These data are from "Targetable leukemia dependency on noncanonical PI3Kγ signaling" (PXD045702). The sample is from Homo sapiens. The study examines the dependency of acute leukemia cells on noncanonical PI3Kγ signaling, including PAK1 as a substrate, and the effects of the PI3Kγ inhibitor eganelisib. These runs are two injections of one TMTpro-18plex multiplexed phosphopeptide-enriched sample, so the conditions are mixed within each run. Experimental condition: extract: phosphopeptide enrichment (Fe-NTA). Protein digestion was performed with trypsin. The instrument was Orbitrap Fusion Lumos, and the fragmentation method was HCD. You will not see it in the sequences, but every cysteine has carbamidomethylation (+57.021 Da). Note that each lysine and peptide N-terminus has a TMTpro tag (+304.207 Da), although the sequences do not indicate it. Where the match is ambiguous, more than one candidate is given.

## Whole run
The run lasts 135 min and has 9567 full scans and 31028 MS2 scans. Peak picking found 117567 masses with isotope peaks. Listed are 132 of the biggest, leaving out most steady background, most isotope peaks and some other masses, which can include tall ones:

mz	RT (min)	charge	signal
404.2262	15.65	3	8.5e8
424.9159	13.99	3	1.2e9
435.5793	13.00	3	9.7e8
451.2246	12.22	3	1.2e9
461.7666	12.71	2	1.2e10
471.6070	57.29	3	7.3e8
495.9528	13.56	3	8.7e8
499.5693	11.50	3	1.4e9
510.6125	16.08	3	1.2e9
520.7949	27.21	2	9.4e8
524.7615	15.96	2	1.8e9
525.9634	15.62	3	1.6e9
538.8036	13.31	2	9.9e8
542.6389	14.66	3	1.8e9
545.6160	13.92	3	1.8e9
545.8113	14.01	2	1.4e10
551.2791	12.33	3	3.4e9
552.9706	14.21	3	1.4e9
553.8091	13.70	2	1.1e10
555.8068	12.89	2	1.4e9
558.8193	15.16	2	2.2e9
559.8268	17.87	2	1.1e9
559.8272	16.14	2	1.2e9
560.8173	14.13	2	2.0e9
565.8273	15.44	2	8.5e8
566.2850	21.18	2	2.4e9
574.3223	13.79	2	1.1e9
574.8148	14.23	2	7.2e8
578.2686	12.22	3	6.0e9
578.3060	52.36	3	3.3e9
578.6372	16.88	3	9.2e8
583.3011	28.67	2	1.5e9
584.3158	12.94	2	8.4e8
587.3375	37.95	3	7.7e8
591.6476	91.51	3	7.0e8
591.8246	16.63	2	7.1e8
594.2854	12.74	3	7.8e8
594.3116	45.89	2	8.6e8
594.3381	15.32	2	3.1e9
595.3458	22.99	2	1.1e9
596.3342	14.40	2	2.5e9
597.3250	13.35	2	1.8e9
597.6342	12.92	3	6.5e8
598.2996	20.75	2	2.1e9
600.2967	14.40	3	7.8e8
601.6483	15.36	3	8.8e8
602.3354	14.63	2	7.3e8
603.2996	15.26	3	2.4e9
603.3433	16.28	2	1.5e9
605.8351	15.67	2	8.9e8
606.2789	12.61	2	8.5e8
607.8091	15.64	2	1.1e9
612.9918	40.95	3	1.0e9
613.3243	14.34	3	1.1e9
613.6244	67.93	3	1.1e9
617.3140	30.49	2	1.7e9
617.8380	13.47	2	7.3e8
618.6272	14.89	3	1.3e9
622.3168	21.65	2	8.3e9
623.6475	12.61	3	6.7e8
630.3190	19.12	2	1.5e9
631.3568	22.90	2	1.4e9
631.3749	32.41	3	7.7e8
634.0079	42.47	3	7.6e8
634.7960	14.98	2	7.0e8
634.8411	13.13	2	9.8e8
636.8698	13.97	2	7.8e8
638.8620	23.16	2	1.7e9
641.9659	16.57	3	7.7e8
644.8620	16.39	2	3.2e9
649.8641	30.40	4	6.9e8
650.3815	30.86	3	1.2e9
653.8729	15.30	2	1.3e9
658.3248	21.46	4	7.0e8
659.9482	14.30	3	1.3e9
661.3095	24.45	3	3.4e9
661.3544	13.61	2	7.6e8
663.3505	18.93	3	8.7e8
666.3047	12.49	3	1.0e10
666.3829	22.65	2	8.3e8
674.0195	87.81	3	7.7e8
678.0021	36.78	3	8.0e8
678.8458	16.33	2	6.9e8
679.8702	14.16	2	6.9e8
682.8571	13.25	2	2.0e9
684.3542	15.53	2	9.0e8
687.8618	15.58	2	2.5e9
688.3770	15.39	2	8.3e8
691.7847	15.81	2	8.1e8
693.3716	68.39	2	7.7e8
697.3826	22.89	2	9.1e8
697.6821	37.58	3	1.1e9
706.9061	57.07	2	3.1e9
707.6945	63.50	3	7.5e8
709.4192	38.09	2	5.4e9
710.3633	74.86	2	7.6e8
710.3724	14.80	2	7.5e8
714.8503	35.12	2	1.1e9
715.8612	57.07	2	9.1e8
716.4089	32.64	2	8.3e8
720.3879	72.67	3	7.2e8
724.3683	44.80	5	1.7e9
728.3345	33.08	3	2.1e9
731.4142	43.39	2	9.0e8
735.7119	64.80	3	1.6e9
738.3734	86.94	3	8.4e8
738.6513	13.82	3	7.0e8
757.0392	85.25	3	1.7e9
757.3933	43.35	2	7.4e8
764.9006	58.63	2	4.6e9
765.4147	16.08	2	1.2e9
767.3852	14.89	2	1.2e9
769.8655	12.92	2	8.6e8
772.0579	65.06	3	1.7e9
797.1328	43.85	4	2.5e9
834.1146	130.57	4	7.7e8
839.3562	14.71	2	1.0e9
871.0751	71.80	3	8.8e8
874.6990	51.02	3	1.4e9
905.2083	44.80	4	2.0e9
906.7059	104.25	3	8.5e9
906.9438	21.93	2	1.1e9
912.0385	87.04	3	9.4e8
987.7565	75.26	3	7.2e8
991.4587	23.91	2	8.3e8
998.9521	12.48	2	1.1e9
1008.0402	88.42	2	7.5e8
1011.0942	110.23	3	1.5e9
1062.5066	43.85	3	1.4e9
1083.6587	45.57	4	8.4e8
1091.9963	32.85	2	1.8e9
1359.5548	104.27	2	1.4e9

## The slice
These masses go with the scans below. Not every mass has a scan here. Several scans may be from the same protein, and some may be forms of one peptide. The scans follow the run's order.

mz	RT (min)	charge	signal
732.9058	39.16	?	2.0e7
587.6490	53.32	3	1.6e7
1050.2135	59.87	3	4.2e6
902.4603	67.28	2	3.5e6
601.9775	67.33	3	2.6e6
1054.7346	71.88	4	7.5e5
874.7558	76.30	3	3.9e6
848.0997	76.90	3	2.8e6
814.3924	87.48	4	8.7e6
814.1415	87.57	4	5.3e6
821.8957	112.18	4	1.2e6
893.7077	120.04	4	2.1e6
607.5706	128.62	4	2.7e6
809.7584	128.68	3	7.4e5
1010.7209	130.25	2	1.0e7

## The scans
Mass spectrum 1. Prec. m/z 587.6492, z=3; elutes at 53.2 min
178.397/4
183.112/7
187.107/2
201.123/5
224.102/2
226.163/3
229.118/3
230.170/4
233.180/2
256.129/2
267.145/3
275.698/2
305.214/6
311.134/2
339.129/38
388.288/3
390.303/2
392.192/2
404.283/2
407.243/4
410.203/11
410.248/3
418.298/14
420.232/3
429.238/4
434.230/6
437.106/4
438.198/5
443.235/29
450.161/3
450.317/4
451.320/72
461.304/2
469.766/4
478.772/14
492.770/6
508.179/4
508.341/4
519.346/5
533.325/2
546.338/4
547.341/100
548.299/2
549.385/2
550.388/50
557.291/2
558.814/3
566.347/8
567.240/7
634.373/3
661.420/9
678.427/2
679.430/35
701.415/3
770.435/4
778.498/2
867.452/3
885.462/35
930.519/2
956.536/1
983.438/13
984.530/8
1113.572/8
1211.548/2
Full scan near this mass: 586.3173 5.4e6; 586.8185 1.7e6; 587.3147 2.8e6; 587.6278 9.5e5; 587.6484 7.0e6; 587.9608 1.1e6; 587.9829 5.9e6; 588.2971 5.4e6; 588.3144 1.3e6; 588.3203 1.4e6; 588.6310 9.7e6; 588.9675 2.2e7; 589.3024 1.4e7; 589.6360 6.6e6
What it could be:
1) LEPGS(ph)DVEVK | 0.99
Source protein: ATPase family AAA domain-containing protein 2B (ATAD2B, Q9ULI0)
Assignments:
internal-VE-CO: 201.123
y1^2: 226.163
internal-VE: 229.118
y2^2: 275.698
whole tag: 305.214
a1: 390.303
b1: 418.298
internal-PGS(ph)D: 437.106
y1: 451.320
a2: 519.346
b2: 547.341
y2: 550.388
y8-H3PO4^2: 558.814
y3-H2O: 661.420
y3: 679.430
b4: 701.415
b5-H3PO4: 770.435
y4: 778.498
b6-H3PO4: 885.462
b6: 983.438
b7-H3PO4: 984.530
b8-H3PO4: 1113.572
b8: 1211.548

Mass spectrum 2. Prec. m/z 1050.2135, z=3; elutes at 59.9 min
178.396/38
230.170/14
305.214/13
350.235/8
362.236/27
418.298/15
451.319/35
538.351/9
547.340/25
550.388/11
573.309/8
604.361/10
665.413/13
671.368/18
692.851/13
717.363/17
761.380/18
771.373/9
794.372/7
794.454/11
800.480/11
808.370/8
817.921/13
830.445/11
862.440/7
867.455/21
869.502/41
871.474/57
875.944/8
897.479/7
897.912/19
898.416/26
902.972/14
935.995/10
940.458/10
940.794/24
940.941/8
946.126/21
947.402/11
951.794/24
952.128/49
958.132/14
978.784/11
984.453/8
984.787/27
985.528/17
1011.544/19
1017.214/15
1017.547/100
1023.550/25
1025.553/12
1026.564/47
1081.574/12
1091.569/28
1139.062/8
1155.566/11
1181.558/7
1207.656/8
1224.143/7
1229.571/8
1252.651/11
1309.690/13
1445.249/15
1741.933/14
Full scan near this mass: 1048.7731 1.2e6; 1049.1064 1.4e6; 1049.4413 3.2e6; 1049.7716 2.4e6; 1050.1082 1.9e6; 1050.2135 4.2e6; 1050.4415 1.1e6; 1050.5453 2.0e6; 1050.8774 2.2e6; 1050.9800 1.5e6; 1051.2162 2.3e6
What it could be:
1) LEGPVS(ph)PDVEPGKEETEESK | 0.99
Source protein: Histone-lysine N-methyltransferase 2D (KMT2D, O14686)
Assignments:
whole tag: 305.214
b1: 418.298
y1: 451.319
y2: 538.351
b2: 547.340
b3: 604.361
b5: 800.480
b6-H3PO4: 869.502
y10^2: 871.474
y5: 897.479
y11^2: 935.995
y12^2: 985.528
parent-H3PO4^3: 1017.547
b8-H3PO4: 1081.574
y14^2: 1091.569
y7: 1155.566
y17-H3PO4^2: 1224.143
y18-H3PO4^2: 1252.651
b10-H3PO4: 1309.690
y10: 1741.933

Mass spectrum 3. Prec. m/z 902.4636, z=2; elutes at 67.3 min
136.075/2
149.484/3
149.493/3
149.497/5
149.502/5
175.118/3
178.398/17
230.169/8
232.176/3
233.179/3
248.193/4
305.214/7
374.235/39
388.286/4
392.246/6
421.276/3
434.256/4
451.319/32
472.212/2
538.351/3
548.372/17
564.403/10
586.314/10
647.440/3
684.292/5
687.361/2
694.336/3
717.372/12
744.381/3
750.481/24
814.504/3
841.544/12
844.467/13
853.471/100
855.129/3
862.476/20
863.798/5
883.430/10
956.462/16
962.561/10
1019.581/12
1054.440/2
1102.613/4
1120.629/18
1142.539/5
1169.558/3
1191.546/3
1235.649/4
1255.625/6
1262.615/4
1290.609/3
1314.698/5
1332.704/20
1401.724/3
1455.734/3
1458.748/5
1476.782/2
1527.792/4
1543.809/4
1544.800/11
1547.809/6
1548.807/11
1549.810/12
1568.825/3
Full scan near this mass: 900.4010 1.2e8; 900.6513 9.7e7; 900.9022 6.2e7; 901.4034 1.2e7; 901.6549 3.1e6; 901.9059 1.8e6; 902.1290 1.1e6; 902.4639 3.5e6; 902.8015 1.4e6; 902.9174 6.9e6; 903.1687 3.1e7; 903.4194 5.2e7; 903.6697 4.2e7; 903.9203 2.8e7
What it could be:
1) S(ph)PDTGPDWLK | 0.99
Source protein: Histone-lysine N-methyltransferase 2D (KMT2D, O14686)
Assignments:
whole tag: 305.214
y1: 451.319
b1: 472.212
y2: 564.403
b3-H3PO4: 586.314
b3: 684.292
b4-H3PO4: 687.361
b5-H3PO4: 744.381
y3: 750.481
parent-H3PO4^2: 853.471
b7-H3PO4: 956.462
y5: 962.561
y6: 1019.581
b7: 1054.440
y7-H2O: 1102.613
y7: 1120.629
b8-H3PO4: 1142.539
y8: 1235.649
b9-H3PO4: 1255.625
y9-H2O: 1314.698
y9: 1332.704

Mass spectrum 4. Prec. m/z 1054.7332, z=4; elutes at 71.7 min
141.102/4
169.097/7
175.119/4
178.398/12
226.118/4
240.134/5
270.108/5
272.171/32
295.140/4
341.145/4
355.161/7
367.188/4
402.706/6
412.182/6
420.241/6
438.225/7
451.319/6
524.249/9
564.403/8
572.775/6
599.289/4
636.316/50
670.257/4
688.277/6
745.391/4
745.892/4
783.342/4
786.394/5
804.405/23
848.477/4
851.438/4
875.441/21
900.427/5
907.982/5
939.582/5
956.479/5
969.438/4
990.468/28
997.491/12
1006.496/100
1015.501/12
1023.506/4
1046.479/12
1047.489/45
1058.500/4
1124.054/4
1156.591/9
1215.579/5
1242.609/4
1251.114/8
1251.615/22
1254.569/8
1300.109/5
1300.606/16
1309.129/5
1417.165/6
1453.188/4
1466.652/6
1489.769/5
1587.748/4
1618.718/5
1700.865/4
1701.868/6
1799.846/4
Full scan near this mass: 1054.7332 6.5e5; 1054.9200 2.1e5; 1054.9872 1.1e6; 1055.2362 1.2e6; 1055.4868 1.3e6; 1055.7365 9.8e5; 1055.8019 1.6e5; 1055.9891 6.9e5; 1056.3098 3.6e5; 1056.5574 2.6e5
What it could be:
1) DSEPAADGPAASEDPSATESDLPNPHVGEVSVLSSGS(ph)PR | 0.65
2) DSEPAADGPAASEDPSATESDLPNPHVGEVSVLSS(ph)GSPR | 0.10
3) DSEPAADGPAASEDPSATESDLPNPHVGEVSVLS(ph)SGSPR | 0.10
The peaks do not settle the modification site.
Source protein: Histone-lysine N-methyltransferase 2D (KMT2D, O14686)
Assignments (first sequence):
internal-PA-CO: 141.102
internal-PA: 169.097
y1: 175.119
internal-GPA: 226.118
internal-PAA: 240.134
internal-DGP: 270.108
y2: 272.171
internal-ADGP: 341.145
internal-PAAD: 355.161
internal-PAADG: 412.182
b1: 420.241
b3: 636.316
y6: 670.257
y15-H3PO4^2: 745.391
y15-H3PO4^2 M+1: 745.892
y7: 783.342
b5-H2O: 786.394
b5: 804.405
b6: 875.441
y9: 969.438
b7: 990.468
b8: 1047.489
y12-H3PO4: 1156.591
b10: 1215.579
y25-H3PO4^2: 1251.114
y25-H3PO4^2 M+1: 1251.615
y12: 1254.569
y25^2: 1300.109
y15-H3PO4: 1489.769
y15: 1587.748
y17-H3PO4: 1700.865
y17-H3PO4 M+1: 1701.868

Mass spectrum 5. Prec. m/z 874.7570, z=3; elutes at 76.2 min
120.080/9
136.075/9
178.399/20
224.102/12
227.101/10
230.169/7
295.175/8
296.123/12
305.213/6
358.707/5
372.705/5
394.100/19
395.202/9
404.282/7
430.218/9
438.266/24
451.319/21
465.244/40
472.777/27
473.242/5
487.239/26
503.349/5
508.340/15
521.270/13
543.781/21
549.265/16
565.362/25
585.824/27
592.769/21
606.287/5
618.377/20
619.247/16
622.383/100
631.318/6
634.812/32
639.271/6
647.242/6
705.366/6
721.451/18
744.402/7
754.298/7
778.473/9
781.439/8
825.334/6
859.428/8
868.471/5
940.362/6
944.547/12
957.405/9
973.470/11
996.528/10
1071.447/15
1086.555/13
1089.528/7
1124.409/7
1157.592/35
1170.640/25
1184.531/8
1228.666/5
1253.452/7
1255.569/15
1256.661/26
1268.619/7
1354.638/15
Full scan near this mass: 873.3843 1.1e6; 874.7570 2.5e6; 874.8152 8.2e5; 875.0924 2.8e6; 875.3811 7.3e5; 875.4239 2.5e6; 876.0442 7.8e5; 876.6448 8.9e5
What it could be:
1) CPS(ph)LDNLAVPES(ph)PGVGGGK | 0.99
Source protein: Histone-lysine N-methyltransferase 2D (KMT2D, O14686)
Assignments:
internal-PE: 227.101
whole tag: 305.213
internal-PES(ph): 394.100
y7^2: 438.266
y1: 451.319
b1: 465.244
y8-H3PO4^2: 472.777
y2: 508.340
y3: 565.362
y10-H3PO4^2: 585.824
y4: 622.383
b3-H3PO4: 631.318
y10^2: 634.812
internal-PES(ph)PGV: 647.242
y5: 721.451
b4-H3PO4: 744.402
y6: 778.473
b5-H3PO4: 859.428
y8-H3PO4: 944.547
b5: 957.405
b6-H3PO4: 973.470
b6: 1071.447
b7-H3PO4: 1086.555
b8-H3PO4: 1157.592
y10-H3PO4: 1170.640
b7: 1184.531
b8: 1255.569
b9-H3PO4: 1256.661
y10: 1268.619
b9: 1354.638

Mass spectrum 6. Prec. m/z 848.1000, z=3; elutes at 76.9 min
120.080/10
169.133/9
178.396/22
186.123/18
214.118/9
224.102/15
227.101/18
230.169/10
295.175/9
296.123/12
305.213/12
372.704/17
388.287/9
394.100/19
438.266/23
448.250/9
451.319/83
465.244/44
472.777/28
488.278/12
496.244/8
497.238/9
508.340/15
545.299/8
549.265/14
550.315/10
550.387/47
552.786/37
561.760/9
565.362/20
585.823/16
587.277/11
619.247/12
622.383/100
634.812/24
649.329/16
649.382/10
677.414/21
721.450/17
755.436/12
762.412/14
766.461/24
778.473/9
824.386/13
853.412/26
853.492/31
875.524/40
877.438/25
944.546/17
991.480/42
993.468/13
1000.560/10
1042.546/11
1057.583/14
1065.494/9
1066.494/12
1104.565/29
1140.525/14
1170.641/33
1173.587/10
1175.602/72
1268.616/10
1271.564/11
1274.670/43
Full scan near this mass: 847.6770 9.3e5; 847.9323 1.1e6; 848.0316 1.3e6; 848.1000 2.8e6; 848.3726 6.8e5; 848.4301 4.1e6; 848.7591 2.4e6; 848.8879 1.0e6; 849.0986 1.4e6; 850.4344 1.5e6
Compared with scan 5, this peptide measures about 79.97 Da lighter. Shared peaks include scan 5's y2, y3, y4, y5, y6, y7^2, y10 and y10^2. Shifted by that mass: scan 5's b5 to 877.438, b6 to 991.480, b7 to 1104.565, b8 to 1175.602, b9 to 1274.670.
What it could be:
1) CPSLDNLAVPES(ph)PGVGGGK | 0.99
Source protein: Histone-lysine N-methyltransferase 2D (KMT2D, O14686)
Assignments:
internal-GVG: 214.118
internal-PE: 227.101
whole tag: 305.213
internal-PES(ph): 394.100
y7^2: 438.266
y1: 451.319
b1: 465.244
y8-H3PO4^2: 472.777
y2: 508.340
y3: 565.362
y10-H3PO4^2: 585.823
y4: 622.383
y10^2: 634.812
b3: 649.329
y5: 721.450
b4: 762.412
y6: 778.473
y7: 875.524
b5: 877.438
y8-H3PO4: 944.546
b6: 991.480
b7: 1104.565
y10-H3PO4: 1170.641
b8: 1175.602
y10: 1268.616
b9: 1274.670

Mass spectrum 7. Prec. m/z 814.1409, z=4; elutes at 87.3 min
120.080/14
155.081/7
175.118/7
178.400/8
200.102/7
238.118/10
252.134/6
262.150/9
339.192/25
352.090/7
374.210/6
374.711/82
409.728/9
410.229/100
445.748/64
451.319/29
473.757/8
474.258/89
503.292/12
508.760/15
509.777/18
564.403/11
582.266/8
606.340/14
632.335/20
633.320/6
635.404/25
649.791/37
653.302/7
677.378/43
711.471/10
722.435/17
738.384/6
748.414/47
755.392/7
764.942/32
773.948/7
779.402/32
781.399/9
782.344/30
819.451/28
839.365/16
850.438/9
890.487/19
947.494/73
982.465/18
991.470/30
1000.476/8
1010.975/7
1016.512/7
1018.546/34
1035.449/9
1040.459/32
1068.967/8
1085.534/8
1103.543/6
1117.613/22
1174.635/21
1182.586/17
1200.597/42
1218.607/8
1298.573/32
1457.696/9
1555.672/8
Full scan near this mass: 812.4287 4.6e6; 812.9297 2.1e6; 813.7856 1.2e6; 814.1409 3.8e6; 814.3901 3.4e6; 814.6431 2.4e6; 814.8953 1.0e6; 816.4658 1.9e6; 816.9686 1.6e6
What it could be:
1) ETAAAAAGAVGPPGSWGAEPSS(ph)PAFEQLSR | 0.98
Source protein: Histone-lysine N-methyltransferase 2D (KMT2D, O14686)
Assignments:
imm F: 120.080
internal-GP: 155.081
y1: 175.118
internal-AAG: 200.102
internal-GPP: 252.134
y2: 262.150
internal-PSS(ph): 352.090
y4: 503.292
y9-H3PO4^2: 508.760
internal-PPGSWG: 582.266
b3: 606.340
y5: 632.335
y11^2: 649.791
b4: 677.378
b5: 748.414
y6: 779.402
b6: 819.451
y7: 850.438
b7: 890.487
y19-H3PO4^2: 991.470
y9-H3PO4: 1016.512
b9: 1018.546
y19^2: 1040.459
y20^2: 1068.967
y10-H3PO4: 1103.543
b10: 1117.613
b11: 1174.635
y11-H3PO4: 1200.597
y11: 1298.573
y14-H3PO4: 1457.696
y14: 1555.672

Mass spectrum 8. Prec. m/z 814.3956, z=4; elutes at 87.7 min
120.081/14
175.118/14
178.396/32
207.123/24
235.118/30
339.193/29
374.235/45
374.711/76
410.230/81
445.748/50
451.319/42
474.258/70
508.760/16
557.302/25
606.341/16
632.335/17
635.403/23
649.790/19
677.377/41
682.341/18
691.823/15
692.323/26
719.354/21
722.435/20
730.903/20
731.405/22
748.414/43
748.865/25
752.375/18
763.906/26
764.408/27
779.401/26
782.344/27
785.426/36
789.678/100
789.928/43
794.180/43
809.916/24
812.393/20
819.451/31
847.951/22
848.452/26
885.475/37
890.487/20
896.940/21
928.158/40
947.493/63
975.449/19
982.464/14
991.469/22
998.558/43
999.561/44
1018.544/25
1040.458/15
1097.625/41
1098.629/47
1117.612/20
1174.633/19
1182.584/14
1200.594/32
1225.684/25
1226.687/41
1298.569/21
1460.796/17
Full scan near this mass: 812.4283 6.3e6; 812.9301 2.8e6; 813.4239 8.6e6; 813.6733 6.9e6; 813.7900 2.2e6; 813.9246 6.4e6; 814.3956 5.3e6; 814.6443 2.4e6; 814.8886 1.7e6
What it could be:
1) ETAAAAAGAVGPPGSWGAEPSS(ph)PAFEQLSR isolated at M+1 | 0.95
Source protein: Histone-lysine N-methyltransferase 2D (KMT2D, O14686)
Assignments:
imm F: 120.081
y1: 175.118
y9-H3PO4^2: 508.760
b3: 606.341
y5: 632.335
y11^2: 649.790
b4: 677.377
b5: 748.414
y6: 779.401
b6: 819.451
b7: 890.487
y19-H3PO4^2: 991.469
b9: 1018.544
y19^2: 1040.458
b10: 1117.612
b11: 1174.633
y11-H3PO4: 1200.594
y11: 1298.569

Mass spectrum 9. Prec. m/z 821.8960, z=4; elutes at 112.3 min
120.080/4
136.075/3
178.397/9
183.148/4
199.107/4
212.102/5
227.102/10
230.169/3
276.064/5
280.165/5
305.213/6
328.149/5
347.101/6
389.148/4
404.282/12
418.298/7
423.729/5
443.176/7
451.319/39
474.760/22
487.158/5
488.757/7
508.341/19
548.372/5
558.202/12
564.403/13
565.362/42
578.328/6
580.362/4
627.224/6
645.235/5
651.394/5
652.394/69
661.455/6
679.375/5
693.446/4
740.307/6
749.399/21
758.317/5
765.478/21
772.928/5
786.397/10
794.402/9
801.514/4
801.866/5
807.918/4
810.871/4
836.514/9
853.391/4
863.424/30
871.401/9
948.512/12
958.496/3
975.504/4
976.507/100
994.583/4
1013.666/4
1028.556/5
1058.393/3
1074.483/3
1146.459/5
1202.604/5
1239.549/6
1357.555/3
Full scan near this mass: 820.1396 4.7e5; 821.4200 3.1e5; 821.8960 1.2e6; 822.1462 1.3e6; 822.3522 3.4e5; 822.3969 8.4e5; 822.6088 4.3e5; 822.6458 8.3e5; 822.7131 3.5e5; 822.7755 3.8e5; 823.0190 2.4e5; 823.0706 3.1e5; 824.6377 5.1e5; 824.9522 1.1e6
What it could be:
1) LCTDS(ph)LPETDDSLLCDAGTAISGGK | 0.99
Source protein: Histone-lysine N-methyltransferase 2D (KMT2D, O14686)
Assignments:
internal-PE-CO: 199.107
internal-PE: 227.102
internal-CD: 276.064
whole tag: 305.213
internal-PET: 328.149
internal-CDA: 347.101
internal-LCD: 389.148
b1: 418.298
internal-PETD: 443.176
y1: 451.319
y2: 508.341
internal-PETDD: 558.202
y3: 565.362
b2: 578.328
internal-PETDDS: 645.235
y4: 652.394
b3: 679.375
y5: 765.478
b4: 794.402
y6: 836.514
b5-H3PO4: 863.424
b6-H3PO4: 976.507
y8: 994.583
b6: 1074.483
b8-H3PO4: 1202.604

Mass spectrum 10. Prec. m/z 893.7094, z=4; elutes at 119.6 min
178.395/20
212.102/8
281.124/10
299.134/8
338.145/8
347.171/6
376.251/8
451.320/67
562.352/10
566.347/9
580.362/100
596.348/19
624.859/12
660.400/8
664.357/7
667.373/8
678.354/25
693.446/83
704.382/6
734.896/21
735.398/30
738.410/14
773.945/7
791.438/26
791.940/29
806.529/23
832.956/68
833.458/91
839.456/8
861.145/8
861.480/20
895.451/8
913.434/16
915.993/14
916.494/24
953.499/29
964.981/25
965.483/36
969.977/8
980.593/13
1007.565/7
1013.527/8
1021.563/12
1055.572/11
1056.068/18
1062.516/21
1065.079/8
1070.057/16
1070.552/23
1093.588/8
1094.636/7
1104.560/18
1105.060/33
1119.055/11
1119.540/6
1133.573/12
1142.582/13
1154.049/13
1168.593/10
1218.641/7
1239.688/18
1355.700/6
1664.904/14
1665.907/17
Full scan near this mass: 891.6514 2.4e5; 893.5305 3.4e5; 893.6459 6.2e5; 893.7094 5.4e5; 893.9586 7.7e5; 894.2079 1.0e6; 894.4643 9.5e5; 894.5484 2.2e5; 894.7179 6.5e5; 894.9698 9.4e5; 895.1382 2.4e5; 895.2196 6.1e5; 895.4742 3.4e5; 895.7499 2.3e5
What it could be:
1) ASFGATGGPPAHLLT(ph)PS(ph)PLSGPGGSSLLEK | 0.98
Source protein: Histone-lysine N-methyltransferase 2D (KMT2D, O14686)
Assignments:
internal-GGP: 212.102
internal-SGPG: 299.134
b1: 376.251
y1: 451.320
y2-H2O: 562.352
y2: 580.362
y9^2: 596.348
y10^2: 624.859
b4: 667.373
b12^2: 678.354
y3: 693.446
b13^2: 734.896
b13^2 M+1: 735.398
b5: 738.410
b14^2: 791.438
b14^2 M+1: 791.940
y4: 806.529
b15-H3PO4^2: 832.956
b15-H3PO4^2 M+1: 833.458
b6: 839.456
b8: 953.499
b17-H3PO4^2: 964.981
b17-H3PO4^2 M+1: 965.483
y6: 980.593
b19-H3PO4^2: 1070.057
b19-H3PO4^2 M+1: 1070.552
y8: 1094.636
y19-H2O^2: 1168.593
b11: 1218.641
b12: 1355.700
b15-H3PO4: 1664.904
b15-H3PO4 M+1: 1665.907

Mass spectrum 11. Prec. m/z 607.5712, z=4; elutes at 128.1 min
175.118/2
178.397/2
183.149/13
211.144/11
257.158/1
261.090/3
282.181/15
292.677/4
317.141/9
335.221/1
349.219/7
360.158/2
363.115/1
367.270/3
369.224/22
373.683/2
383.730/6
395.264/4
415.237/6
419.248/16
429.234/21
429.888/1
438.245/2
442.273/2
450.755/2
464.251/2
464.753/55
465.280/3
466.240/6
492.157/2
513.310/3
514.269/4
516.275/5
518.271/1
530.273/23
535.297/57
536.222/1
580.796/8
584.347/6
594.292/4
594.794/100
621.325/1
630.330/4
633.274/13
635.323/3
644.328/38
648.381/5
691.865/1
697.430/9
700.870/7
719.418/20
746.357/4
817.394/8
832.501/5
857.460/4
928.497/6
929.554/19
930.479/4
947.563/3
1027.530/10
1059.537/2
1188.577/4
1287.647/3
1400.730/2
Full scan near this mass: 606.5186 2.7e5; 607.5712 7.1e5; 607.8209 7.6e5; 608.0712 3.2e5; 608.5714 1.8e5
What it could be:
1) HAALCAMEVLPLALPS(ph)PPR | 0.99
Source protein: ATPase family AAA domain-containing protein 2B (ATAD2B, Q9ULI0)
Assignments:
y1: 175.118
internal-LP-CO: 183.149
internal-LP: 211.144
b2^2: 257.158
internal-ME: 261.090
internal-PLA: 282.181
b3^2: 292.677
y5^2: 317.141
b4^2: 349.219
internal-MEV: 360.158
internal-CAM: 363.115
y3: 369.224
y6^2: 373.683
internal-LPLA: 395.264
b5^2: 429.234
y4-H3PO4: 438.245
b1: 442.273
b6^2: 464.753
y9-H3PO4^2: 465.280
internal-CAME: 492.157
b2: 513.310
y9^2: 514.269
b7^2: 530.273
y5-H3PO4: 535.297
y4: 536.222
b3: 584.347
b8^2: 594.794
y5: 633.274
b9-H2O^2: 635.323
b9^2: 644.328
y6-H3PO4: 648.381
b10-H2O^2: 691.865
b4: 697.430
b10^2: 700.870
y7-H3PO4: 719.418
y6: 746.357
y7: 817.394
y8-H3PO4: 832.501
b5: 857.460
b6: 928.497
y9-H3PO4: 929.554
y8: 930.479
y9: 1027.530
b7: 1059.537
b8: 1188.577
b9: 1287.647
b10: 1400.730

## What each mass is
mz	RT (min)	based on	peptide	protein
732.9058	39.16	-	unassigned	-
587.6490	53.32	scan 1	LEPGS(ph)DVEVK	ATAD2B
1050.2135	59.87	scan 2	LEGPVS(ph)PDVEPGKEETEESK	KMT2D
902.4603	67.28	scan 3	S(ph)PDTGPDWLK	KMT2D
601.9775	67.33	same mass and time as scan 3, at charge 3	S(ph)PDTGPDWLK	KMT2D
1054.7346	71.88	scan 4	DSEPAADGPAASEDPSATESDLPNPHVGEVSVLSSGS(ph)PR (site uncertain)	KMT2D
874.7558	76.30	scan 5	CPS(ph)LDNLAVPES(ph)PGVGGGK	KMT2D
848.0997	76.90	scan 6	CPSLDNLAVPES(ph)PGVGGGK	KMT2D
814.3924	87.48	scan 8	ETAAAAAGAVGPPGSWGAEPSS(ph)PAFEQLSR isolated at M+1	KMT2D
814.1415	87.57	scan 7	ETAAAAAGAVGPPGSWGAEPSS(ph)PAFEQLSR	KMT2D
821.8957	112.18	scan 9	LCTDS(ph)LPETDDSLLCDAGTAISGGK	KMT2D
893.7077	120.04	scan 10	ASFGATGGPPAHLLT(ph)PS(ph)PLSGPGGSSLLEK	KMT2D
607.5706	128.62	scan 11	HAALCAMEVLPLALPS(ph)PPR	ATAD2B
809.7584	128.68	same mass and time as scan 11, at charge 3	HAALCAMEVLPLALPS(ph)PPR	ATAD2B
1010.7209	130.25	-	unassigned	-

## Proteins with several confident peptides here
- Scans 1 and 11: 2 peptides of ATPase family AAA domain-containing protein 2B (ATAD2B, Q9ULI0). These scans cover residues 924-942 and 1343-1352 of its 1458 residues.
- Scans 2, 3, 4, 5, 6, 7, 8, 9 and 10: 7 peptides of Histone-lysine N-methyltransferase 2D (KMT2D, O14686). These scans cover residues 12-50, 1259-1283, 1666-1685, 2249-2267, 2705-2734, 3183-3212 and 4849-4858 of its 5537 residues.